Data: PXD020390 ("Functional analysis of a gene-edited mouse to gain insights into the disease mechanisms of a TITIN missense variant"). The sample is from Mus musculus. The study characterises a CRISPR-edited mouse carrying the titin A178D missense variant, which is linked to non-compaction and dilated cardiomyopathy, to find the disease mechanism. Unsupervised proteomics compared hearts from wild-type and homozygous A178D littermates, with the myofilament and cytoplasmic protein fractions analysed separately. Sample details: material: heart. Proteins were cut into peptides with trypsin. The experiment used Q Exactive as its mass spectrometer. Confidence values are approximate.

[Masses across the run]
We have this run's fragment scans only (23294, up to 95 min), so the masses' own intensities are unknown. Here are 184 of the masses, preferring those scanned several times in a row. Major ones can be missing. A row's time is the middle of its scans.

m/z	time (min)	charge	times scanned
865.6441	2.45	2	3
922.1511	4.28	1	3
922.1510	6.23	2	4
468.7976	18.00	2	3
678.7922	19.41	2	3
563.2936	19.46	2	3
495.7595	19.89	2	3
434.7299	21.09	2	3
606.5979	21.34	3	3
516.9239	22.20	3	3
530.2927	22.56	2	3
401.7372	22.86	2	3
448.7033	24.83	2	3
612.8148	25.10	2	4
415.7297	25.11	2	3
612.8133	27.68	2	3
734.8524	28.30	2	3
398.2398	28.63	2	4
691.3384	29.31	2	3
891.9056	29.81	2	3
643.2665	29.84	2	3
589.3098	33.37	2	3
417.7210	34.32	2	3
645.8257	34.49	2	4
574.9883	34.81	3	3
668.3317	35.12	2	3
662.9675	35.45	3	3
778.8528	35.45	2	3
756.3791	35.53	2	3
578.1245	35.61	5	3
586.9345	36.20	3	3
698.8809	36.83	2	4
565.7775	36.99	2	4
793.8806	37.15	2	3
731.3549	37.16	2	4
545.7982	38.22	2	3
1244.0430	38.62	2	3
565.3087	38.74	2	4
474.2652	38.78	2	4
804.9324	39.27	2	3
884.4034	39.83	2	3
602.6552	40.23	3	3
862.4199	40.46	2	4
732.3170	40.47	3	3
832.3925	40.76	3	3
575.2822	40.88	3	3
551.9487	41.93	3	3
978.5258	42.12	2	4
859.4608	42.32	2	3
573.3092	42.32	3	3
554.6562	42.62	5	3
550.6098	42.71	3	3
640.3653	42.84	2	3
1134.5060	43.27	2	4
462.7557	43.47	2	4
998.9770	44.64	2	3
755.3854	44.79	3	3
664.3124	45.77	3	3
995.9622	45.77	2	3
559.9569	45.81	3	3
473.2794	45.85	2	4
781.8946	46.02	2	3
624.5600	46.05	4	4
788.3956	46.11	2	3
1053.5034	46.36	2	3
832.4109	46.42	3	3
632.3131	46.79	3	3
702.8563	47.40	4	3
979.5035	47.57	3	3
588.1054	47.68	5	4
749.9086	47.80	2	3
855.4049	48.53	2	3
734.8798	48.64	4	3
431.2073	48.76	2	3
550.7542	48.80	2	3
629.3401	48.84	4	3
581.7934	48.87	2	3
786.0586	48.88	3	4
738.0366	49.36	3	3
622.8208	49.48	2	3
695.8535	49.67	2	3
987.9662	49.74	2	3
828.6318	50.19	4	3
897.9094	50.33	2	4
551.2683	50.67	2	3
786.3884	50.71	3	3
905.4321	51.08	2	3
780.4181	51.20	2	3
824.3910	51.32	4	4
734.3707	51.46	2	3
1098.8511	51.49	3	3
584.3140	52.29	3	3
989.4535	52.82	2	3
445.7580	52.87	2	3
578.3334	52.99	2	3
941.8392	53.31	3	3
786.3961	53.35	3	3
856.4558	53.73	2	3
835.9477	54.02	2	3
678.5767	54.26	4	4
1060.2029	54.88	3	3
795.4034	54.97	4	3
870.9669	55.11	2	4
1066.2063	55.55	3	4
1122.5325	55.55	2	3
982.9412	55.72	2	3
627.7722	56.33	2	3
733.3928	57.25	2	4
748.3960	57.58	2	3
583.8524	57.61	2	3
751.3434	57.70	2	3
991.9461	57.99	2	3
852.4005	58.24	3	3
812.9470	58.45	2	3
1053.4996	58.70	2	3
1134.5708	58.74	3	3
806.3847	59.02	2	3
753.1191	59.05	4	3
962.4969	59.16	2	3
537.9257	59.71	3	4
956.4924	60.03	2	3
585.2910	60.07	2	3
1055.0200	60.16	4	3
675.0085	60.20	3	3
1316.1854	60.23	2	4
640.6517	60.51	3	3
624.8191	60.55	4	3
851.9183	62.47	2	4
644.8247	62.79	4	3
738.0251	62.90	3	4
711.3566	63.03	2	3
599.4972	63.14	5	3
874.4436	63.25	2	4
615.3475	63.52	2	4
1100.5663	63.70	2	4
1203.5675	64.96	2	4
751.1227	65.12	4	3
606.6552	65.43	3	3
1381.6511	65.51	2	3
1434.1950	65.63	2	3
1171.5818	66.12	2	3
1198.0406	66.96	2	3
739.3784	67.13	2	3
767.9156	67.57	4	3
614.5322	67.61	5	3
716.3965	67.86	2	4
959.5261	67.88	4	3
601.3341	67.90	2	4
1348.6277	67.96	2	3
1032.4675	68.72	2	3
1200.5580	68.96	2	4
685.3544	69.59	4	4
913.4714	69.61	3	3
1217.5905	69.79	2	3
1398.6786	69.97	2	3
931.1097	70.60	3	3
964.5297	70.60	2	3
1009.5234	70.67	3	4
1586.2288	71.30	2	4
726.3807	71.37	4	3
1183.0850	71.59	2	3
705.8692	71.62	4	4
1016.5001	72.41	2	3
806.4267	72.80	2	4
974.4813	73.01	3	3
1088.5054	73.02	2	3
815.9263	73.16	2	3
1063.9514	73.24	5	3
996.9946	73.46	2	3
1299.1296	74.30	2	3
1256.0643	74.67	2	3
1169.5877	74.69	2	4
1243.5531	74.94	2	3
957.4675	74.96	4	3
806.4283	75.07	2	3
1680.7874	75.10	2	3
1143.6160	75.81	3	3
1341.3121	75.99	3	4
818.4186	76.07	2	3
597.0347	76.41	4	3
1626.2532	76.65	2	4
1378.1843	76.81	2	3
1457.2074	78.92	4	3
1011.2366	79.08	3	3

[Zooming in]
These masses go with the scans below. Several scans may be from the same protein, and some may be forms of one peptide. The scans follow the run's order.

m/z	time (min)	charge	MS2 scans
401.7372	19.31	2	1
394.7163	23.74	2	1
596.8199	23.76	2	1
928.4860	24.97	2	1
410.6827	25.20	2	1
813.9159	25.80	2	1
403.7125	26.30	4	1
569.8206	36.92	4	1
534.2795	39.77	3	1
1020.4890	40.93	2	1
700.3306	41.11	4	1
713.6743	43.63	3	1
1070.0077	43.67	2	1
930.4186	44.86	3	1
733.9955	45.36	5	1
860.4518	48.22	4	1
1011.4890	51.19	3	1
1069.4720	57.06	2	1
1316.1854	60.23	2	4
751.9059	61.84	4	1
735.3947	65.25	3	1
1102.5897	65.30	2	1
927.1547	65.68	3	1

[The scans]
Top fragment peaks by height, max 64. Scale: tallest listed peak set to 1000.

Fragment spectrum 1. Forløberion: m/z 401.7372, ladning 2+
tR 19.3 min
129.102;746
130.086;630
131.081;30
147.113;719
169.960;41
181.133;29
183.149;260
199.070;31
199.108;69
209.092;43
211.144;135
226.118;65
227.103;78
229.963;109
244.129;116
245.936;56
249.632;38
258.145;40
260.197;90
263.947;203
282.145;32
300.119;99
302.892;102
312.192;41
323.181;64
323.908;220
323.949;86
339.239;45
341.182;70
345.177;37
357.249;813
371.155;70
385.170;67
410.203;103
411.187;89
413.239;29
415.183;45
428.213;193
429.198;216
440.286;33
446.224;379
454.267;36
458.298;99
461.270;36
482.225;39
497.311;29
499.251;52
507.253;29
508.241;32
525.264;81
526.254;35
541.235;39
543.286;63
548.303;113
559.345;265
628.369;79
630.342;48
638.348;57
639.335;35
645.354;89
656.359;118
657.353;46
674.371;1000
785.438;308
Best match: KDTTPIK (very strong)
Marked peaks:
m/z 147.113: y1 +K
m/z 260.197: y2 +I
m/z 357.249: y3 +P
m/z 458.298: y4 +T
m/z 559.345: y5 +T
m/z 674.371: y6 +D
m/z 244.129: b2 +KD
m/z 345.177: b3 +T
m/z 446.224: b4 +T
m/z 656.359: b6 +PI
m/z 129.102: y1-H2O
m/z 130.086: y1-NH3
m/z 339.239: y3-H2O
m/z 440.286: y4-H2O
m/z 226.118: b2-H2O
m/z 227.103: b2-NH3
m/z 428.213: b4-H2O
m/z 429.198: b4-NH3
m/z 525.264: b5-H2O
m/z 526.254: b5-NH3
m/z 638.348: b6-H2O
m/z 639.335: b6-NH3
m/z 628.369: a6
m/z 183.149: int(PI-CO)
m/z 199.108: int(TP)
m/z 211.144: int(PI)
m/z 312.192: int(TPI)
m/z 413.239: int(TTPI)
m/z 415.183: int(DTTP)

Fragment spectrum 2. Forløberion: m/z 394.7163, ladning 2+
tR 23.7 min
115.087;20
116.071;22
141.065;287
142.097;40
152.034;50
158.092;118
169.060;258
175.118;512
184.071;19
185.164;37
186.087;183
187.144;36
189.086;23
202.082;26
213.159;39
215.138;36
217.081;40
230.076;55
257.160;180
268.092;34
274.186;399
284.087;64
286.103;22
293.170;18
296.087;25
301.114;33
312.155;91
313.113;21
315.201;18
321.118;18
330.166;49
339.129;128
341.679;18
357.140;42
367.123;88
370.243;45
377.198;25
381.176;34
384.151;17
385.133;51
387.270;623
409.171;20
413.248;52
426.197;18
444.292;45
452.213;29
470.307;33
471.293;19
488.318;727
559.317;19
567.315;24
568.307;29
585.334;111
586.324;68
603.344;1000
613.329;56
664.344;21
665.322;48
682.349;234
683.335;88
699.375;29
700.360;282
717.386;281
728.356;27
Best match: ANDTIVR (very strong)
Marked peaks:
m/z 175.118: y1 +R
m/z 274.186: y2 +V
m/z 387.270: y3 +I
m/z 488.318: y4 +T
m/z 603.344: y5 +D
m/z 717.386: y6 +N
m/z 186.087: b2 +AN
m/z 301.114: b3 +D
m/z 257.160: y2-NH3
m/z 370.243: y3-NH3
m/z 470.307: y4-H2O
m/z 471.293: y4-NH3
m/z 585.334: y5-H2O
m/z 293.170: y5-H2O 2+
m/z 699.375: y6-H2O
m/z 700.360: y6-NH3
m/z 169.060: b2-NH3
m/z 284.087: b3-NH3
m/z 384.151: b4-H2O
m/z 385.133: b4-NH3
m/z 158.092: a2
m/z 185.164: int(IV-CO)
m/z 187.144: int(TI-CO)
m/z 189.086: int(DT-CO)
m/z 202.082: int(ND-CO)
m/z 213.159: int(IV)
m/z 215.138: int(TI)
m/z 217.081: int(DT)
m/z 230.076: int(ND)
m/z 312.155: int(DTI-H2O)
m/z 330.166: int(DTI)

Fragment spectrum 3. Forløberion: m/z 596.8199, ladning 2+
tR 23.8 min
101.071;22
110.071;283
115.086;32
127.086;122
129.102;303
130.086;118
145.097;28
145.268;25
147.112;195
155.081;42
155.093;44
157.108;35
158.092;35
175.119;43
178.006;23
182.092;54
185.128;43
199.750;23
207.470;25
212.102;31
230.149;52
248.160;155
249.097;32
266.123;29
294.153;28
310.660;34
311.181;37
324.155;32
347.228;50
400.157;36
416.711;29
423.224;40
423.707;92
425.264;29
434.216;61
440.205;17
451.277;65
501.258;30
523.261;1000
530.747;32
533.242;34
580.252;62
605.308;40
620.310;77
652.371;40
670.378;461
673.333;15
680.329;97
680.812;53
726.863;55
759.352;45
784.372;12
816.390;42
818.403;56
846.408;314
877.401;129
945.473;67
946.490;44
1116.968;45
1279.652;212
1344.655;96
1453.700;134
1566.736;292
Best match: PGRPDPPEVTK (very strong)
Marked peaks:
m/z 147.112: y1 +K
m/z 248.160: y2 +T
m/z 347.228: y3 +V
m/z 670.378: y6 +PPE
m/z 155.081: b2 +PG
m/z 311.181: b3 +R
m/z 523.261: b5 +PD
m/z 620.310: b6 +P
m/z 310.660: b6 2+
m/z 846.408: b8 +PE
m/z 423.707: b8 2+
m/z 945.473: b9 +V
m/z 129.102: y1-H2O
m/z 130.086: y1-NH3
m/z 230.149: y2-H2O
m/z 652.371: y6-H2O
m/z 294.153: b3-NH3
m/z 127.086: a2
m/z 324.155: int(PPE)
m/z 423.224: int(PPEV)

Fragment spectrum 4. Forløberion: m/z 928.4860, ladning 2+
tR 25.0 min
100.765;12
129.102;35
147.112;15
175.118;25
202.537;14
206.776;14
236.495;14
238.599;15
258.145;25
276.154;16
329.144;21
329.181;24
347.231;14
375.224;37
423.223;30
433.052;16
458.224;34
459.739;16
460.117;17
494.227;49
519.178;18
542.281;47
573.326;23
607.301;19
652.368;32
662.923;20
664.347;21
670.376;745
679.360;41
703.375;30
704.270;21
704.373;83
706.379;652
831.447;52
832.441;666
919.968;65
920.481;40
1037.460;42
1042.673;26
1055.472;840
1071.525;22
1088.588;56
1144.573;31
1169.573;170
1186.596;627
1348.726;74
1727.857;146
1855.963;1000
Compared with scan 3, the neutral mass is about 663.33 Da heavier. The peaks in common include that scan's y1, y3 and y6. Moved by the same mass: that scan's b5 to 1186.596 (b10 here).
Best match: TKYDRPGRPDPPEVTK (strong)
Marked peaks:
m/z 147.112: y1 +K
m/z 347.231: y3 +VT
m/z 573.326: y5 +PE
m/z 670.376: y6 +P
m/z 1348.726: y12
m/z 664.347: b5
m/z 1186.596: b10
m/z 129.102: y1-H2O
m/z 652.368: y6-H2O
m/z 1169.573: b10-NH3
m/z 919.968: precursor-NH3 2+
m/z 1855.963: precursor
m/z 423.223: int(PPEV)

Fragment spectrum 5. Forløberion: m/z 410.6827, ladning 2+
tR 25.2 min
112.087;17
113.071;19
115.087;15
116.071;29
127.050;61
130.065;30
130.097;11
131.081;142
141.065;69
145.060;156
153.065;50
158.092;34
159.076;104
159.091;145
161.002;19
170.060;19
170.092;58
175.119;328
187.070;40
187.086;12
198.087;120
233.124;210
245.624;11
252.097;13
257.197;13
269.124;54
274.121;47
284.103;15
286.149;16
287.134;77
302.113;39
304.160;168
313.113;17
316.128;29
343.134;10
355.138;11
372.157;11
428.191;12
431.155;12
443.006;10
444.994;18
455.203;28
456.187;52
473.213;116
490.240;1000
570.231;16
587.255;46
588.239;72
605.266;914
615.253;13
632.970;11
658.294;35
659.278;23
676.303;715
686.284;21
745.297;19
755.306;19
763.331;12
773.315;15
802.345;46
Best match: GSADWER (very strong)
Marked peaks:
m/z 175.119: y1 +R
m/z 304.160: y2 +E
m/z 490.240: y3 +W
m/z 605.266: y4 +D
m/z 676.303: y5 +A
m/z 763.331: y6 +S
m/z 145.060: b2 +GS
m/z 158.092: y1-NH3
m/z 286.149: y2-H2O
m/z 287.134: y2-NH3
m/z 473.213: y3-NH3
m/z 587.255: y4-H2O
m/z 588.239: y4-NH3
m/z 658.294: y5-H2O
m/z 659.278: y5-NH3
m/z 127.050: b2-H2O
m/z 198.087: b3-H2O
m/z 313.113: b4-H2O
m/z 131.081: int(SA-CO)
m/z 141.065: int(SA-H2O)
m/z 159.076: int(SA)
m/z 187.070: int(AD)
m/z 302.113: int(DW)
m/z 316.128: int(WE)
m/z 431.155: int(DWE)
m/z 112.087: imm. R-NH3
m/z 159.091: imm. W

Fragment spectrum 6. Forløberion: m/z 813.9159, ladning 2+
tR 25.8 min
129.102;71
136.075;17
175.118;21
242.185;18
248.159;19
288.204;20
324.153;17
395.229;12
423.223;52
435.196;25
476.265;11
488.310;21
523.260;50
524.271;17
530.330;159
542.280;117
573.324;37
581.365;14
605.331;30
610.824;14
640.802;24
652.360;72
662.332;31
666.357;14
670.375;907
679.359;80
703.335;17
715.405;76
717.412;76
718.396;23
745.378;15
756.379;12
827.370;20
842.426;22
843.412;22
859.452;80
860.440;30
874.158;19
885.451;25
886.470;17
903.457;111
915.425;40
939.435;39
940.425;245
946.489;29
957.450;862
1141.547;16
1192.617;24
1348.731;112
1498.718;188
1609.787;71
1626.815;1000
Against scan 4, this peptide measures about 229.14 Da lighter. The peaks in common include that scan's y5, y6 and y12. Shifted by that mass: scan 4's b5 to 435.196 (b3 here), b10 to 957.450 (b8 here).
Best match: YDRPGRPDPPEVTK (very strong)
Marked peaks:
m/z 248.159: y2 +TK
m/z 476.265: y4 +EV
m/z 573.324: y5 +P
m/z 670.375: y6 +P
m/z 1192.617: y11
m/z 1348.731: y12 +R
m/z 435.196: b3 +YDR
m/z 745.378: b6 +PGR
m/z 842.426: b7 +P
m/z 957.450: b8 +D
m/z 640.802: b11 2+ +PPE
m/z 129.102: y1-H2O
m/z 652.360: y6-H2O
m/z 666.357: y12-NH3 2+
m/z 939.435: b8-H2O
m/z 940.425: b8-NH3
m/z 1626.815: precursor
m/z 324.153: int(PPE)
m/z 423.223: int(PPEV)
m/z 523.260: int(PGRPD)
m/z 524.271: int(PPEVT)
m/z 136.075: imm. Y

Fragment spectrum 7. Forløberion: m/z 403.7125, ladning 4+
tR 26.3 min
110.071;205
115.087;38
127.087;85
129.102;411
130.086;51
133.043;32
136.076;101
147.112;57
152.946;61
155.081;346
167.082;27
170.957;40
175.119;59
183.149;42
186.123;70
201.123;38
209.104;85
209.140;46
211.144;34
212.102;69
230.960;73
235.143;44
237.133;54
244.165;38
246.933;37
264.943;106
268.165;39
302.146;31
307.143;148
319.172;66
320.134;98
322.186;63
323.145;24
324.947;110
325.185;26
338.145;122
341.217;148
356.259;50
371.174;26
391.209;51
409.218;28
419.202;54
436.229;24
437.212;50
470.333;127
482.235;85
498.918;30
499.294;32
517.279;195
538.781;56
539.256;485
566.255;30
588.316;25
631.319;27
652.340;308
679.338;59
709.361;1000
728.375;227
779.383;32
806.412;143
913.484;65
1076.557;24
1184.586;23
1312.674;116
Best match: VEAHVYGKPNPIC[Carbamidomethyl]K (very strong)
Marked peaks:
m/z 147.112: y1 +K
m/z 307.143: y2 +C[Carbamidomethyl]
m/z 517.279: y4 +PI
m/z 631.319: y5 +N
m/z 728.375: y6 +P
m/z 913.484: y8 +GK
m/z 1076.557: y9 +Y
m/z 538.781: y9 2+
m/z 588.316: y10 2+ +V
m/z 1312.674: y11 +H
m/z 437.212: b4
m/z 129.102: y1-H2O
m/z 130.086: y1-NH3
m/z 419.202: b4-H2O
m/z 201.123: a2
m/z 409.218: a4
m/z 806.412: precursor 2+
m/z 320.134: int(EAH-H2O)
m/z 325.185: int(NPI)
m/z 338.145: int(EAH)
m/z 371.174: int(PIC[Carbamidomethyl])
m/z 110.071: imm. H
m/z 133.043: imm. C(cam)
m/z 136.076: imm. Y

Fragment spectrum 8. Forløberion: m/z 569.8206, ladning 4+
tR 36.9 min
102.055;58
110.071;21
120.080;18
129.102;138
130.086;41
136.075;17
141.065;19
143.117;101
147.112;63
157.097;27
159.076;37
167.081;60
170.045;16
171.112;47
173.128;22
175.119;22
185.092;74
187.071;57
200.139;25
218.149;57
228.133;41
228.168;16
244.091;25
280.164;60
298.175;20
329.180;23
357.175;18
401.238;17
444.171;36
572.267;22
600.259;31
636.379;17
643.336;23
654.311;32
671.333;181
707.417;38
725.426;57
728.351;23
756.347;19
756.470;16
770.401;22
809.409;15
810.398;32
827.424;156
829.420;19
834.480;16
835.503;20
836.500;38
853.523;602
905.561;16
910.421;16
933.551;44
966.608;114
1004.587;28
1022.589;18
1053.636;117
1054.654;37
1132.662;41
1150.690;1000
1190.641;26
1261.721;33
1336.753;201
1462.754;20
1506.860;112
Best match: VKAENEVGIGEPSLPSRPVVAK (very strong)
Marked peaks:
m/z 147.112: y1 +K
m/z 218.149: y2 +A
m/z 756.470: y7
m/z 853.523: y8 +P
m/z 966.608: y9 +L
m/z 1053.636: y10 +S
m/z 1150.690: y11 +P
m/z 1336.753: y13 +GE
m/z 725.426: y14 2+ +I
m/z 1506.860: y15 +G
m/z 228.168: b2 +VK
m/z 671.333: b6
m/z 770.401: b7 +V
m/z 827.424: b8 +G
m/z 129.102: y1-H2O
m/z 130.086: y1-NH3
m/z 200.139: y2-H2O
m/z 836.500: y8-NH3
m/z 1261.721: y12-H2O
m/z 654.311: b6-NH3
m/z 809.409: b8-H2O
m/z 810.398: b8-NH3
m/z 643.336: a6
m/z 143.117: int(GI-CO)
m/z 157.097: int(VG)
m/z 159.076: int(GE-CO)
m/z 167.081: int(PS-H2O)
m/z 171.112: int(GI)
m/z 185.092: int(PS)
m/z 187.071: int(GE)
m/z 228.133: int(GIG)
m/z 244.091: int(EN)
m/z 280.164: int(PSL-H2O)
m/z 298.175: int(PSL)
m/z 329.180: int(KAE)
m/z 357.175: int(GIGE)
m/z 444.171: int(AENE)
m/z 636.379: int(PSRPVV)
m/z 102.055: imm. E

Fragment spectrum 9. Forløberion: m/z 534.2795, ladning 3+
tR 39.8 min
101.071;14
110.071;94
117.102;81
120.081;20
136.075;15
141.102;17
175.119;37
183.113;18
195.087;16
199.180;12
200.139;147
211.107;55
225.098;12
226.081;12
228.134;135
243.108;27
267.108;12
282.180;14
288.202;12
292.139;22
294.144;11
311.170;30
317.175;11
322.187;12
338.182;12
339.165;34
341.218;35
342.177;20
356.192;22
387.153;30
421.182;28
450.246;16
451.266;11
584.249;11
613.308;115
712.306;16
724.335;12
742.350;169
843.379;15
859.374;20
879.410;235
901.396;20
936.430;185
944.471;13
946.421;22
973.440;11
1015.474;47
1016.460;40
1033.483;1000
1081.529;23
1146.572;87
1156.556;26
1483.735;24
Best match: VQNLLPGHEYQFR (very strong)
Marked peaks:
m/z 175.119: y1 +R
m/z 322.187: y2 +F
m/z 450.246: y3 +Q
m/z 613.308: y4 +Y
m/z 742.350: y5 +E
m/z 879.410: y6 +H
m/z 936.430: y7 +G
m/z 1033.483: y8 +P
m/z 1146.572: y9 +L
m/z 228.134: b2 +VQ
m/z 342.177: b3 +N
m/z 724.335: y5-H2O
m/z 1015.474: y8-H2O
m/z 1016.460: y8-NH3
m/z 1483.735: y12-H2O
m/z 211.107: b2-NH3
m/z 200.139: a2
m/z 195.087: int(GH)
m/z 243.108: int(QN)
m/z 267.108: int(HE)
m/z 292.139: int(PGH)
m/z 341.218: int(NLL)
m/z 356.192: int(QNL)
m/z 421.182: int(PGHE)
m/z 584.249: int(PGHEY)
m/z 712.306: int(PGHEYQ)
m/z 101.071: imm. Q
m/z 110.071: imm. H
m/z 120.081: imm. F
m/z 136.075: imm. Y

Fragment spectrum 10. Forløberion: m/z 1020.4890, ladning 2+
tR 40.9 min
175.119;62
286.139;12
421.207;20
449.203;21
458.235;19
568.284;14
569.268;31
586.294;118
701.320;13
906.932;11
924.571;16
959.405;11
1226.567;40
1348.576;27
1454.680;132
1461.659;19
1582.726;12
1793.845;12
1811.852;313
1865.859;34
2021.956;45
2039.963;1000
Best match: IDGYIISYREEDQPADR (very strong)
Marked peaks:
m/z 175.119: y1 +R
m/z 458.235: y4 +PAD
m/z 586.294: y5 +Q
m/z 701.320: y6 +D
m/z 959.405: y8 +EE
m/z 1811.852: y15
m/z 286.139: b3 +IDG
m/z 449.203: b4 +Y
m/z 1454.680: b12
m/z 1582.726: b13 +Q
m/z 1865.859: b16 +PAD
m/z 568.284: y5-H2O
m/z 569.268: y5-NH3
m/z 1348.576: y11-NH3
m/z 1461.659: y12-NH3
m/z 1793.845: y15-H2O
m/z 421.207: a4
m/z 2039.963: precursor

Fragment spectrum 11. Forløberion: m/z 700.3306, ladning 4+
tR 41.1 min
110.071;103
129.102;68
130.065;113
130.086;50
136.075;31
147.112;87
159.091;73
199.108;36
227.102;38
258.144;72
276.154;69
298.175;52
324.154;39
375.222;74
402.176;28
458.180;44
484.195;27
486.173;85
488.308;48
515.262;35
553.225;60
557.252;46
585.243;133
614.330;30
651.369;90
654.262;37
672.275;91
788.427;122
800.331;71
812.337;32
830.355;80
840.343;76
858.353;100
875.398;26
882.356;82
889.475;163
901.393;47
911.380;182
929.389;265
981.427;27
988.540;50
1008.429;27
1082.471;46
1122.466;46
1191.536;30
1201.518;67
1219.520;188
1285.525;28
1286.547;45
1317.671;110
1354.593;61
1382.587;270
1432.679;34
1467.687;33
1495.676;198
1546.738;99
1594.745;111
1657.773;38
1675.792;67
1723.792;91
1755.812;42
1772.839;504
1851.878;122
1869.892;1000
Best match: TSC[Carbamidomethyl]HVSWAPPENDGGSQVTHYIVEK (strong)
Marked peaks:
m/z 147.112: y1 +K
m/z 276.154: y2 +E
m/z 375.222: y3 +V
m/z 488.308: y4 +I
m/z 651.369: y5 +Y
m/z 788.427: y6 +H
m/z 889.475: y7 +T
m/z 988.540: y8 +V
m/z 1317.671: y12
m/z 1546.738: y14 +ND
m/z 1675.792: y15 +E
m/z 1772.839: y16 +P
m/z 1869.892: y17 +P
m/z 486.173: b4
m/z 585.243: b5 +V
m/z 672.275: b6 +S
m/z 858.353: b7 +W
m/z 929.389: b8 +A
m/z 129.102: y1-H2O
m/z 130.086: y1-NH3
m/z 258.144: y2-H2O
m/z 1657.773: y15-H2O
m/z 1755.812: y16-NH3
m/z 1851.878: y17-H2O
m/z 654.262: b6-H2O
m/z 840.343: b7-H2O
m/z 911.380: b8-H2O
m/z 1008.429: b9-H2O
m/z 458.180: a4
m/z 557.252: a5
m/z 830.355: a7
m/z 901.393: a8
m/z 199.108: int(PE-CO)
m/z 227.102: int(PE)
m/z 324.154: int(PPE)
m/z 402.176: int(THY)
m/z 484.195: int(SC[Carbamidomethyl]HV)
m/z 515.262: int(THYI)
m/z 553.225: int(PPEND)
m/z 110.071: imm. H
m/z 136.075: imm. Y
m/z 159.091: imm. W

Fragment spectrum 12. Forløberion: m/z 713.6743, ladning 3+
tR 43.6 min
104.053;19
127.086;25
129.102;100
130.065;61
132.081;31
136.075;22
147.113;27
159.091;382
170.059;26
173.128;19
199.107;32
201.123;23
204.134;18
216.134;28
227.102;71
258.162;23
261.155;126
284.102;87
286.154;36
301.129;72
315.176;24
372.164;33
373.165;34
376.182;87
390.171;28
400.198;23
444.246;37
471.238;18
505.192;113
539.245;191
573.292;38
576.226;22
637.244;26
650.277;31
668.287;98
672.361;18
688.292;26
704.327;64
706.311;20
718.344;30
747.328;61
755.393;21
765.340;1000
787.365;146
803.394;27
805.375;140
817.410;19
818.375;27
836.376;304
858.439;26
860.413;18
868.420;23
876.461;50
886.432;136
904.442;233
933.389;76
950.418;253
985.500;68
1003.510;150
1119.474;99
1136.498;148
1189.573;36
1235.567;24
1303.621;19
Best match: VSKEEMTVVWNAPEYDGGK (very strong)
Marked peaks:
m/z 147.113: y1 +K
m/z 204.134: y2 +G
m/z 261.155: y3 +G
m/z 376.182: y4 +D
m/z 539.245: y5 +Y
m/z 668.287: y6 +E
m/z 765.340: y7 +P
m/z 836.376: y8 +A
m/z 950.418: y9 +N
m/z 1136.498: y10 +W
m/z 1235.567: y11 +V
m/z 718.344: y13 2+ +TV
m/z 444.246: b4
m/z 573.292: b5 +E
m/z 704.327: b6 +M
m/z 805.375: b7 +T
m/z 904.442: b8 +V
m/z 1003.510: b9 +V
m/z 1303.621: b11 +WN
m/z 129.102: y1-H2O
m/z 650.277: y6-H2O
m/z 747.328: y7-H2O
m/z 933.389: y9-NH3
m/z 1119.474: y10-NH3
m/z 787.365: b7-H2O
m/z 886.432: b8-H2O
m/z 985.500: b9-H2O
m/z 173.128: int(TV-CO)
m/z 199.107: int(PE-CO)
m/z 201.123: int(TV)
m/z 216.134: int(SK)
m/z 227.102: int(PE)
m/z 286.154: int(VW)
m/z 301.129: int(WN)
m/z 372.164: int(WNA)
m/z 400.198: int(VWN)
m/z 471.238: int(VWNA)
m/z 505.192: int(PEYD)
m/z 104.053: imm. M
m/z 136.075: imm. Y
m/z 159.091: imm. W

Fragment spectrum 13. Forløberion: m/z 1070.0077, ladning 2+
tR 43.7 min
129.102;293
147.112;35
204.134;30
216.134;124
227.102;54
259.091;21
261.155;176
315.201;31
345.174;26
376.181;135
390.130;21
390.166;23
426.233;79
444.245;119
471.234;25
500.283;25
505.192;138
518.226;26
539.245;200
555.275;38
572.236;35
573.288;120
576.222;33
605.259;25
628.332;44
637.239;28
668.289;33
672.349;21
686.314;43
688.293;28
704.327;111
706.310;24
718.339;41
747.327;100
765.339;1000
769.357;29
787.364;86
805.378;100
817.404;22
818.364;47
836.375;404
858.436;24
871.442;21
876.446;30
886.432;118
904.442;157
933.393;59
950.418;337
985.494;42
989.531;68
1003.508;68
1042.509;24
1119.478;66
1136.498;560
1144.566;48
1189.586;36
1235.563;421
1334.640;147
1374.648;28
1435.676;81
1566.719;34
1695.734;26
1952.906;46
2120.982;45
Same neutral mass as scan 12, in a different charge state and at about the same time. The peaks in common include that scan's y5, y6, y7, y8, y9, y10, y11 and y13 2+.
Best match: VSKEEMTVVWNAPEYDGGK (very strong)
Marked peaks:
m/z 147.112: y1 +K
m/z 204.134: y2 +G
m/z 261.155: y3 +G
m/z 376.181: y4 +D
m/z 539.245: y5 +Y
m/z 668.289: y6 +E
m/z 765.339: y7 +P
m/z 836.375: y8 +A
m/z 950.418: y9 +N
m/z 1136.498: y10 +W
m/z 1235.563: y11 +V
m/z 1334.640: y12 +V
m/z 1435.676: y13 +T
m/z 718.339: y13 2+
m/z 1566.719: y14 +M
m/z 1952.906: y17 +KEE
m/z 315.201: b3 +VSK
m/z 444.245: b4 +E
m/z 573.288: b5 +E
m/z 704.327: b6 +M
m/z 805.378: b7 +T
m/z 904.442: b8 +V
m/z 1003.508: b9 +V
m/z 1189.586: b10 +W
m/z 129.102: y1-H2O
m/z 747.327: y7-H2O
m/z 818.364: y8-H2O
m/z 933.393: y9-NH3
m/z 1119.478: y10-NH3
m/z 426.233: b4-H2O
m/z 555.275: b5-H2O
m/z 686.314: b6-H2O
m/z 787.364: b7-H2O
m/z 886.432: b8-H2O
m/z 985.494: b9-H2O
m/z 876.446: a8
m/z 216.134: int(SK)
m/z 227.102: int(PE)
m/z 259.091: int(EE)
m/z 345.174: int(SKE)
m/z 390.130: int(EEM)
m/z 390.166: int(PEY)
m/z 471.234: int(VWNA)
m/z 505.192: int(PEYD)
m/z 518.226: int(KEEM)

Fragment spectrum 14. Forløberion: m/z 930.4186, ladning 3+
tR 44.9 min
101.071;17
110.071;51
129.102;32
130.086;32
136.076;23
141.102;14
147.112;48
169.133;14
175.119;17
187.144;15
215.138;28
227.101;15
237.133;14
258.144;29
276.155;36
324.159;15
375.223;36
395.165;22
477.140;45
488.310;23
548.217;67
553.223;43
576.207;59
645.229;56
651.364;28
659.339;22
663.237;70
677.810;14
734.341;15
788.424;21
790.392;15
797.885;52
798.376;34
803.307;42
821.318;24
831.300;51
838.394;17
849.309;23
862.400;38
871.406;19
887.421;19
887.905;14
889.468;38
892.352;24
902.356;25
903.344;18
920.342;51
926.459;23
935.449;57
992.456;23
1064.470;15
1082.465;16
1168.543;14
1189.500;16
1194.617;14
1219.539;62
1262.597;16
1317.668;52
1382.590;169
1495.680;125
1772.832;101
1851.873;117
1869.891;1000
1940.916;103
Against scan 11, the neutral mass is about 9.06 Da lighter. Shared peaks include scan 11's y3, y4, y5, y6, y7, y12, y16 and y17. Moved by the same mass: that scan's b7 to 849.309, b8 to 920.342.
Best match: TSC[Trioxidation]HVSWAPPENDGGSQVTHYIVEK (strong)
Marked peaks:
m/z 147.112: y1 +K
m/z 276.155: y2 +E
m/z 375.223: y3 +V
m/z 488.310: y4 +I
m/z 651.364: y5 +Y
m/z 788.424: y6 +H
m/z 889.468: y7 +T
m/z 1317.668: y12
m/z 659.339: y12 2+
m/z 838.394: y15 2+ +END
m/z 1772.832: y16 +P
m/z 1869.891: y17 +P
m/z 935.449: y17 2+
m/z 1940.916: y18 +A
m/z 477.140: b4
m/z 576.207: b5 +V
m/z 663.237: b6 +S
m/z 849.309: b7 +W
m/z 920.342: b8 +A
m/z 129.102: y1-H2O
m/z 130.086: y1-NH3
m/z 258.144: y2-H2O
m/z 1851.873: y17-H2O
m/z 926.459: y17-H2O 2+
m/z 645.229: b6-H2O
m/z 831.300: b7-H2O
m/z 902.356: b8-H2O
m/z 892.352: b17-H2O 2+
m/z 821.318: a7
m/z 227.101: int(PE)
m/z 237.133: int(HV)
m/z 553.223: int(PPEND)
m/z 101.071: imm. Q
m/z 110.071: imm. H
m/z 136.076: imm. Y

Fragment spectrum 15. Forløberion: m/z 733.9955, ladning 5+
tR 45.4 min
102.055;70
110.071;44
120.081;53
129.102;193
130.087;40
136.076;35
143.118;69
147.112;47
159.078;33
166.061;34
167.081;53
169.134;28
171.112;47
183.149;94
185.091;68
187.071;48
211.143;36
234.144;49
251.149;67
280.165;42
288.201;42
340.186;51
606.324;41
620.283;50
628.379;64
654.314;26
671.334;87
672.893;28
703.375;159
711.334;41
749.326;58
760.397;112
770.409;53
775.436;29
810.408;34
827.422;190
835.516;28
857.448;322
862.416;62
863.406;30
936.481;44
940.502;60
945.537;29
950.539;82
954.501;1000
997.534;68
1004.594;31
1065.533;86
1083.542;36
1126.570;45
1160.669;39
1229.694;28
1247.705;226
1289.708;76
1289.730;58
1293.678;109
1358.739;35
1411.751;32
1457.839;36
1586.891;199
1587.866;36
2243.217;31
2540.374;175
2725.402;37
Compared with scan 8, the neutral mass is about 1389.69 Da heavier. Shared peaks include that scan's b6, b7, b8 and y1. Moved by the same mass: that scan's y8 to 2243.217 (y21 here), y11 to 2540.374 (y24 here).
Best match: VKAENEVGIGEPSLPSRPVVAKDPIEPPGPPTNFK (strong)
Marked peaks:
m/z 147.112: y1 +K
m/z 606.324: y5
m/z 703.375: y6 +P
m/z 760.397: y7 +G
m/z 857.448: y8 +P
m/z 954.501: y9 +P
m/z 1083.542: y10 +E
m/z 1293.678: y12 +PI
m/z 2243.217: y21
m/z 2540.374: y24 +PSL
m/z 671.334: b6
m/z 770.409: b7 +V
m/z 827.422: b8 +G
m/z 940.502: b9 +I
m/z 997.534: b10 +G
m/z 1126.570: b11 +E
m/z 129.102: y1-H2O
m/z 130.087: y1-NH3
m/z 1065.533: y10-H2O
m/z 1411.751: y27-NH3 2+
m/z 211.143: b2-NH3
m/z 143.118: int(GI-CO)
m/z 159.078: int(GE-CO)
m/z 167.081: int(PS-H2O)
m/z 171.112: int(GI)
m/z 185.091: int(PS)
m/z 187.071: int(GE)
m/z 340.186: int(PIE)
m/z 102.055: imm. E
m/z 120.081: imm. F

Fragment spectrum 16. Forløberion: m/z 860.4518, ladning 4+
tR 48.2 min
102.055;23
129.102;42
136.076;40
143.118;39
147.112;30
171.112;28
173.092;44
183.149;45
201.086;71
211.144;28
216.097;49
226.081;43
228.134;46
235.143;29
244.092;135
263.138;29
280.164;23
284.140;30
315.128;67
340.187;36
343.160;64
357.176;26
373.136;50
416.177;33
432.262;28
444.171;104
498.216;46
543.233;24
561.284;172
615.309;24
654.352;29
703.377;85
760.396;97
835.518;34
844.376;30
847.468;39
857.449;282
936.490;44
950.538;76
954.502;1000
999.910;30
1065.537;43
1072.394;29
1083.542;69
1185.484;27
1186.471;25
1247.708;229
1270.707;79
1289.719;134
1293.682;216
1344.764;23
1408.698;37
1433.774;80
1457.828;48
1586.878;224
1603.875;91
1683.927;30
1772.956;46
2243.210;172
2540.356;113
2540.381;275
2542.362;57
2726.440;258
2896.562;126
Against scan 15, the neutral mass is about 227.16 Da lighter. Recurring here: that scan's y1, y6, y7, y8, y9, y10, y12 and y24. Shifted by that mass: that scan's b6 to 444.171 (b4 here), b7 to 543.233 (b5 here).
Best match: AENEVGIGEPSLPSRPVVAKDPIEPPGPPTNFK (strong)
Marked peaks:
m/z 147.112: y1 +K
m/z 703.377: y6
m/z 760.396: y7 +G
m/z 857.449: y8 +P
m/z 954.502: y9 +P
m/z 1083.542: y10 +E
m/z 1293.682: y12 +PI
m/z 1408.698: y13 +D
m/z 2540.381: y24
m/z 1270.707: y24 2+
m/z 847.468: y24 3+
m/z 2726.440: y26 +GE
m/z 2896.562: y28 +GI
m/z 201.086: b2 +AE
m/z 315.128: b3 +N
m/z 444.171: b4 +E
m/z 543.233: b5 +V
m/z 129.102: y1-H2O
m/z 936.490: y9-H2O
m/z 1065.537: y10-H2O
m/z 173.092: a2
m/z 416.177: a4
m/z 143.118: int(GI-CO)
m/z 171.112: int(GI)
m/z 183.149: int(LP-CO)
m/z 211.144: int(LP)
m/z 216.097: int(TN)
m/z 226.081: int(EN-H2O)
m/z 228.134: int(GIG)
m/z 244.092: int(EN)
m/z 340.187: int(PIE)
m/z 343.160: int(NEV)
m/z 357.176: int(GIGE)
m/z 373.136: int(ENE)
m/z 102.055: imm. E

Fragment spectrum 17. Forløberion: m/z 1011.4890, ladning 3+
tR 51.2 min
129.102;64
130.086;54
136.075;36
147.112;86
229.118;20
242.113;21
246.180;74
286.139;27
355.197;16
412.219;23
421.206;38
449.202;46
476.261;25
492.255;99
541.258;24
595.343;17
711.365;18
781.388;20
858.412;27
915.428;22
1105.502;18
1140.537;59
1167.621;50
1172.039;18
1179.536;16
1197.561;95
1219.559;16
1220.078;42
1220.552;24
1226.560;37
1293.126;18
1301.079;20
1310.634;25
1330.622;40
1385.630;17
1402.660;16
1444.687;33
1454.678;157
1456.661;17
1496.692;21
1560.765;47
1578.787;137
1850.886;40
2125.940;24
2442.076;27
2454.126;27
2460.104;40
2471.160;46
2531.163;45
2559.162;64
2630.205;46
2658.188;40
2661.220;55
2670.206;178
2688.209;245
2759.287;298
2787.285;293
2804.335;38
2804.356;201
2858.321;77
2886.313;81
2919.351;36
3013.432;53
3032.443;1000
Relative to scan 10, the neutral mass is about 992.48 Da heavier. Recurring here: scan 10's b3, b4 and b12. Shifted by that mass: scan 10's y1 to 1167.621 (y9 here), y5 to 1578.787 (y13 here), y15 to 2804.356 (y23 here).
Best match: IDGYIISYREEDQPADRWTEYSVVK (very strong)
Marked peaks:
m/z 147.112: y1 +K
m/z 246.180: y2 +V
m/z 595.343: y5 +YSV
m/z 1167.621: y9
m/z 1578.787: y13
m/z 2471.160: y20
m/z 2804.356: y23 +GYI
m/z 1402.660: y23 2+
m/z 2919.351: y24 +D
m/z 229.118: b2 +ID
m/z 286.139: b3 +G
m/z 449.202: b4 +Y
m/z 1454.678: b12
m/z 1219.559: b20 2+
m/z 2688.209: b22 +YS
m/z 2787.285: b23 +V
m/z 129.102: y1-H2O
m/z 130.086: y1-NH3
m/z 1560.765: y13-H2O
m/z 781.388: y13-NH3 2+
m/z 2454.126: y20-NH3
m/z 2670.206: b22-H2O
m/z 1385.630: b23-NH3 2+
m/z 421.206: a4
m/z 2759.287: a23
m/z 3032.443: precursor
m/z 136.075: imm. Y

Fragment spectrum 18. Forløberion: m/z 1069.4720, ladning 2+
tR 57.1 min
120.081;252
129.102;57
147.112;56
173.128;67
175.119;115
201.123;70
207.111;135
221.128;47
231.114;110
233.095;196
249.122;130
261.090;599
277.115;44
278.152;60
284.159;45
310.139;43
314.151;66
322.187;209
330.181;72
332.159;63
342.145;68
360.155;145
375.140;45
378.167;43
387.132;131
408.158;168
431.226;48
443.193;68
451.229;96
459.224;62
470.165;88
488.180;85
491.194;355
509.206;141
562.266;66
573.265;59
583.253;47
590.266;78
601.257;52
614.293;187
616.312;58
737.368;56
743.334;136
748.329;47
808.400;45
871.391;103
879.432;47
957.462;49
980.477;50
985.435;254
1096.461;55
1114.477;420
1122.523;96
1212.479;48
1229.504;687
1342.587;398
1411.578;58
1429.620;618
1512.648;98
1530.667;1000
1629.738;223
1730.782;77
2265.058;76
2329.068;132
Best match: MEFTVTSLDENQEYEFR (very strong)
Marked peaks:
m/z 175.119: y1 +R
m/z 322.187: y2 +F
m/z 451.229: y3 +E
m/z 614.293: y4 +Y
m/z 743.334: y5 +E
m/z 871.391: y6 +Q
m/z 985.435: y7 +N
m/z 1114.477: y8 +E
m/z 1229.504: y9 +D
m/z 1342.587: y10 +L
m/z 1429.620: y11 +S
m/z 1530.667: y12 +T
m/z 1629.738: y13 +V
m/z 1730.782: y14 +T
m/z 261.090: b2 +ME
m/z 408.158: b3 +F
m/z 509.206: b4 +T
m/z 1096.461: y8-H2O
m/z 1212.479: y9-NH3
m/z 1512.648: y12-H2O
m/z 491.194: b4-H2O
m/z 590.266: b5-H2O
m/z 233.095: a2
m/z 173.128: int(TV-CO)
m/z 201.123: int(TV)
m/z 221.128: int(FT-CO)
m/z 231.114: int(FT-H2O)
m/z 249.122: int(FT)
m/z 277.115: int(EF)
m/z 360.155: int(EFT-H2O)
m/z 378.167: int(EFT)
m/z 120.081: imm. F
Apparently also in the isolation window: C[Carbamidomethyl]PETLFQPSFIGMESAGIHETTYNSIM[Oxidation]K (3+, m/z 1068.83): y1 147.112, b3 387.132, b4 488.180, b6 748.329, y21 2329.068

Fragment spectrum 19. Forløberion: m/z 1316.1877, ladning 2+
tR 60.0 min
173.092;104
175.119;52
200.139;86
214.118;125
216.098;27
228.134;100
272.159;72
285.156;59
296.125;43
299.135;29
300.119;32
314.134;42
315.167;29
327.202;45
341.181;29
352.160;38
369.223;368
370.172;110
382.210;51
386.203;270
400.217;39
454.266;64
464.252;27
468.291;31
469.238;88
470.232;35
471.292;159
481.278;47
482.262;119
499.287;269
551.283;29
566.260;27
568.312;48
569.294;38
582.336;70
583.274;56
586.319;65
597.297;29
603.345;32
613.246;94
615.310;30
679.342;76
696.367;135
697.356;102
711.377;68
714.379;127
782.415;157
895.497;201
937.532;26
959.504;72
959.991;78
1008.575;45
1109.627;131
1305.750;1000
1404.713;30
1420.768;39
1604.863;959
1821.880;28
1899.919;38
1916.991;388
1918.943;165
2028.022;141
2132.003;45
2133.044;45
Best match: TAVNISQPSEPSDPVTILAENVPPR (very strong)
Marked peaks:
m/z 175.119: y1 +R
m/z 369.223: y3 +PP
m/z 468.291: y4 +V
m/z 582.336: y5 +N
m/z 711.377: y6 +E
m/z 782.415: y7 +A
m/z 895.497: y8 +L
m/z 1008.575: y9 +I
m/z 1109.627: y10 +T
m/z 1305.750: y12 +PV
m/z 1420.768: y13 +D
m/z 1604.863: y15 +PS
m/z 959.504: y18 2+ +PSE
m/z 173.092: b2 +TA
m/z 272.159: b3 +V
m/z 386.203: b4 +N
m/z 499.287: b5 +I
m/z 586.319: b6 +S
m/z 714.379: b7 +Q
m/z 2028.022: y19-H2O
m/z 481.278: b5-H2O
m/z 482.262: b5-NH3
m/z 568.312: b6-H2O
m/z 569.294: b6-NH3
m/z 696.367: b7-H2O
m/z 697.356: b7-NH3
m/z 471.292: a5
m/z 200.139: int(NI-CO)
m/z 214.118: int(VN)
m/z 216.098: int(SQ)
m/z 228.134: int(NI)
m/z 285.156: int(AVN)
m/z 296.125: int(PSE-H2O)
m/z 300.119: int(PSD)
m/z 314.134: int(PSE)
m/z 315.167: int(NIS)
m/z 327.202: int(VNI)
m/z 613.246: int(PSEPSD)

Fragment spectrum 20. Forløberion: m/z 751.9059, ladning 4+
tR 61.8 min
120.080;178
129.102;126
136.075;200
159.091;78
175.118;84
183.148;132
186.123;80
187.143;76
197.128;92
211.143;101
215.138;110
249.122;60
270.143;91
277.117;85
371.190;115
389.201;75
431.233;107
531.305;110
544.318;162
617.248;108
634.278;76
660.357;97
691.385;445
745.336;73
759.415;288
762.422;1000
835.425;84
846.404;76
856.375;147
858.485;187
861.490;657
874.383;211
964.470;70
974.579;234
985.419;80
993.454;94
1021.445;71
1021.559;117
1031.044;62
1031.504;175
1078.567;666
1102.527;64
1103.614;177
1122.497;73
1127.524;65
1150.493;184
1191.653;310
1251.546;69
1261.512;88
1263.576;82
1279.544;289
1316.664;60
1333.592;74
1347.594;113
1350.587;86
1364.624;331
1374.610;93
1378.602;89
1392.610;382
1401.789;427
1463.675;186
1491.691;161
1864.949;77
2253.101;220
Best match: SSITLAWGKPVYDGGAPIIGYVVEMRPK (strong)
Marked peaks:
m/z 531.305: y4
m/z 660.357: y5 +E
m/z 858.485: y7 +VV
m/z 1021.559: y8 +Y
m/z 1078.567: y9 +G
m/z 1191.653: y10 +I
m/z 1401.789: y12 +PI
m/z 1864.949: y17
m/z 1031.044: y19 2+ +PV
m/z 389.201: b4
m/z 129.102: y1-H2O
m/z 270.143: b3-H2O
m/z 371.190: b4-H2O
m/z 136.075: imm. Y
m/z 159.091: imm. W

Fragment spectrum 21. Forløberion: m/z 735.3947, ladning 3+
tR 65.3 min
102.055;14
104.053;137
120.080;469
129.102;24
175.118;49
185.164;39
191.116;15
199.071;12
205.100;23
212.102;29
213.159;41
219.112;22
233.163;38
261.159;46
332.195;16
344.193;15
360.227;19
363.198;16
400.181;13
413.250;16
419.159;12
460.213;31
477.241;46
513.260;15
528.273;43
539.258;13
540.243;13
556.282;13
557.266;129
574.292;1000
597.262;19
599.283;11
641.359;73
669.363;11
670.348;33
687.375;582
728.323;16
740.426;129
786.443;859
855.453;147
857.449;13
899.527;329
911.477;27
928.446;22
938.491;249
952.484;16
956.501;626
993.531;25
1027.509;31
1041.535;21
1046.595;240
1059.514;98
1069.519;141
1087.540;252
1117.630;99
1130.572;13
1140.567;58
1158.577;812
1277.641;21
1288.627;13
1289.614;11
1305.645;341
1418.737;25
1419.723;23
Best match: KGQVDLVDTMAFLVIPNSTR (very strong)
Marked peaks:
m/z 175.118: y1 +R
m/z 363.198: y3 +ST
m/z 477.241: y4 +N
m/z 574.292: y5 +P
m/z 687.375: y6 +I
m/z 344.193: y6 2+
m/z 786.443: y7 +V
m/z 899.527: y8 +L
m/z 1046.595: y9 +F
m/z 1117.630: y10 +A
m/z 413.250: b4
m/z 528.273: b5 +D
m/z 641.359: b6 +L
m/z 740.426: b7 +V
m/z 855.453: b8 +D
m/z 956.501: b9 +T
m/z 1087.540: b10 +M
m/z 1158.577: b11 +A
m/z 1305.645: b12 +F
m/z 1418.737: b13 +L
m/z 460.213: y4-NH3
m/z 556.282: y5-H2O
m/z 557.266: y5-NH3
m/z 669.363: y6-H2O
m/z 670.348: y6-NH3
m/z 938.491: b9-H2O
m/z 1140.567: b11-H2O
m/z 1288.627: b12-NH3
m/z 185.164: int(LV-CO)
m/z 191.116: int(AF-CO)
m/z 212.102: int(PN)
m/z 213.159: int(LV)
m/z 219.112: int(AF)
m/z 233.163: int(FL-CO)
m/z 261.159: int(FL)
m/z 332.195: int(AFL)
m/z 360.227: int(FLV)
m/z 400.181: int(GQVD)
m/z 419.159: int(DTMA)
m/z 104.053: imm. M
m/z 120.080: imm. F

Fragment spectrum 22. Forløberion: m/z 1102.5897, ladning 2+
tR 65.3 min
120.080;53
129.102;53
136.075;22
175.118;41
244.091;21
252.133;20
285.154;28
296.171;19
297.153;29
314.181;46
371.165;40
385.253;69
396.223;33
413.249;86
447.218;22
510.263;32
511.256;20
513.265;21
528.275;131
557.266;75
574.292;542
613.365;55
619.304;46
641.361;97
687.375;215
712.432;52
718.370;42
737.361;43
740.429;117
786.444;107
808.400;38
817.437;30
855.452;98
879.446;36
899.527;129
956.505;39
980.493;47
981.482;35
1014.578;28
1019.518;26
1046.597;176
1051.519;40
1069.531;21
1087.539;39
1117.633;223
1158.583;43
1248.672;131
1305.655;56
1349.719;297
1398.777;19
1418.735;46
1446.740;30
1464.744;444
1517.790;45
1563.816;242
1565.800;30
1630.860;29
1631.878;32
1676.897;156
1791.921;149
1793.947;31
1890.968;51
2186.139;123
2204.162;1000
The same neutral mass as scan 21, in a different charge state and at about the same time. Shared peaks include that scan's b13, y1, y5, y6, y7, y8, y9 and y10.
Best match: KGQVDLVDTMAFLVIPNSTR (very strong)
Marked peaks:
m/z 175.118: y1 +R
m/z 574.292: y5
m/z 687.375: y6 +I
m/z 786.444: y7 +V
m/z 899.527: y8 +L
m/z 1046.597: y9 +F
m/z 1117.633: y10 +A
m/z 1248.672: y11 +M
m/z 1349.719: y12 +T
m/z 1464.744: y13 +D
m/z 1563.816: y14 +V
m/z 1676.897: y15 +L
m/z 1791.921: y16 +D
m/z 314.181: b3 +KGQ
m/z 413.249: b4 +V
m/z 528.275: b5 +D
m/z 641.361: b6 +L
m/z 740.429: b7 +V
m/z 855.452: b8 +D
m/z 956.505: b9 +T
m/z 1087.539: b10 +M
m/z 1158.583: b11 +A
m/z 1305.655: b12 +F
m/z 1418.735: b13 +L
m/z 1517.790: b14 +V
m/z 557.266: y5-NH3
m/z 1446.740: y13-H2O
m/z 296.171: b3-H2O
m/z 297.153: b3-NH3
m/z 396.223: b4-NH3
m/z 510.263: b5-H2O
m/z 1069.531: b10-H2O
m/z 385.253: a4
m/z 613.365: a6
m/z 712.432: a7
m/z 2204.162: precursor
m/z 285.154: int(GQV)
m/z 120.080: imm. F

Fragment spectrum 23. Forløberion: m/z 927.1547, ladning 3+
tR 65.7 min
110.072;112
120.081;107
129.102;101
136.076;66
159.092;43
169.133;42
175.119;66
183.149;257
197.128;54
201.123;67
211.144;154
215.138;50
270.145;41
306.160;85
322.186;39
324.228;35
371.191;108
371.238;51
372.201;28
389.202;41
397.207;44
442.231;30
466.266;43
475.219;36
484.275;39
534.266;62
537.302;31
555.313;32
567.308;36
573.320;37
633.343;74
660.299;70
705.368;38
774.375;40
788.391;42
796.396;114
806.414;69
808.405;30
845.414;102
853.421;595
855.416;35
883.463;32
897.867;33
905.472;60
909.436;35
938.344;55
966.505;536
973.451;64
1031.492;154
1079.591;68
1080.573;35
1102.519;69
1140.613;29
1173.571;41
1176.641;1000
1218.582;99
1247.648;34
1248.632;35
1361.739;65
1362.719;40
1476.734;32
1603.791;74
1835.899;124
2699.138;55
Compared with scan 20, the neutral mass is about 225.15 Da lighter. Shared peaks include that scan's b4. Moved by the same mass: scan 20's y4 to 306.160 (y2 here), y7 to 633.343 (y5 here), y8 to 796.396 (y6 here), y9 to 853.421 (y7 here), y10 to 966.505 (y8 here).
Best match: SSITLAWGKPVYDGGAPIIGYVVEMR (very strong)
Marked peaks:
m/z 175.119: y1 +R
m/z 306.160: y2 +M
m/z 534.266: y4 +VE
m/z 633.343: y5 +V
m/z 796.396: y6 +Y
m/z 853.421: y7 +G
m/z 966.505: y8 +I
m/z 1079.591: y9 +I
m/z 1176.641: y10 +P
m/z 1361.739: y13 +GGA
m/z 1476.734: y14 +D
m/z 389.202: b4
m/z 573.320: b6 +LA
m/z 1603.791: b16
m/z 270.145: b3-H2O
m/z 371.191: b4-H2O
m/z 484.275: b5-H2O
m/z 555.313: b6-H2O
m/z 169.133: int(PV-CO)
m/z 183.149: int(PI-CO)
m/z 197.128: int(PV)
m/z 201.123: int(SI)
m/z 211.144: int(PI)
m/z 215.138: int(IT)
m/z 324.228: int(PII)
m/z 372.201: int(WGK)
m/z 475.219: int(PVYD)
m/z 136.076: imm. Y
m/z 159.092: imm. W

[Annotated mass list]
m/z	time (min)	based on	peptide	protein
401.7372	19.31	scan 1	KDTTPIK	Ttn
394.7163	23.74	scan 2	ANDTIVR	Ttn
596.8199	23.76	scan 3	PGRPDPPEVTK	Ttn
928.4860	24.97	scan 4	TKYDRPGRPDPPEVTK	Ttn
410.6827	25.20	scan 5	GSADWER	Ttn
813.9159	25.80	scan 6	YDRPGRPDPPEVTK	Ttn
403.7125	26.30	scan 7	VEAHVYGKPNPIC[Carbamidomethyl]K	Ttn
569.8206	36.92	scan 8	VKAENEVGIGEPSLPSRPVVAK	Ttn
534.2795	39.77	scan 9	VQNLLPGHEYQFR	Ttn
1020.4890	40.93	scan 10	IDGYIISYREEDQPADR	Ttn
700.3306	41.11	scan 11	TSC[Carbamidomethyl]HVSWAPPENDGGSQVTHYIVEK	Ttn
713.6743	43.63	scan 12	VSKEEMTVVWNAPEYDGGK	Ttn
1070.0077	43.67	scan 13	VSKEEMTVVWNAPEYDGGK	Ttn
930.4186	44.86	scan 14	TSC[Trioxidation]HVSWAPPENDGGSQVTHYIVEK	Ttn
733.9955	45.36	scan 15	VKAENEVGIGEPSLPSRPVVAKDPIEPPGPPTNFK	Ttn
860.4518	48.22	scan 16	AENEVGIGEPSLPSRPVVAKDPIEPPGPPTNFK	Ttn
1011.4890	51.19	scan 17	IDGYIISYREEDQPADRWTEYSVVK	Ttn
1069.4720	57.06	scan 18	MEFTVTSLDENQEYEFR	Ttn
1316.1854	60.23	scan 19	TAVNISQPSEPSDPVTILAENVPPR	Ttn
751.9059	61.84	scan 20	SSITLAWGKPVYDGGAPIIGYVVEMRPK	Ttn
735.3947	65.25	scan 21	KGQVDLVDTMAFLVIPNSTR	Ttn
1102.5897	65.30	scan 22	KGQVDLVDTMAFLVIPNSTR	Ttn
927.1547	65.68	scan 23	SSITLAWGKPVYDGGAPIIGYVVEMR	Ttn

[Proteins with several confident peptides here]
- Scans 1, 2, 3, 4, 5, 6, 7, 8, 9, 10, 11, 12, 13, 14, 15, 16, 17, 18, 19, 20, 21, 22 and 23: 20 peptides of Titin (Ttn, A2ASS6). These scans cover residues 19932-19938, 20180-20214, 20246-20293, 20300-20327, 20349-20365, 20440-20459, 20502-20526, 20619-20643, 20707-20720, 20930-20936, 21059-21083 and 21120-21126 of its 35213 residues.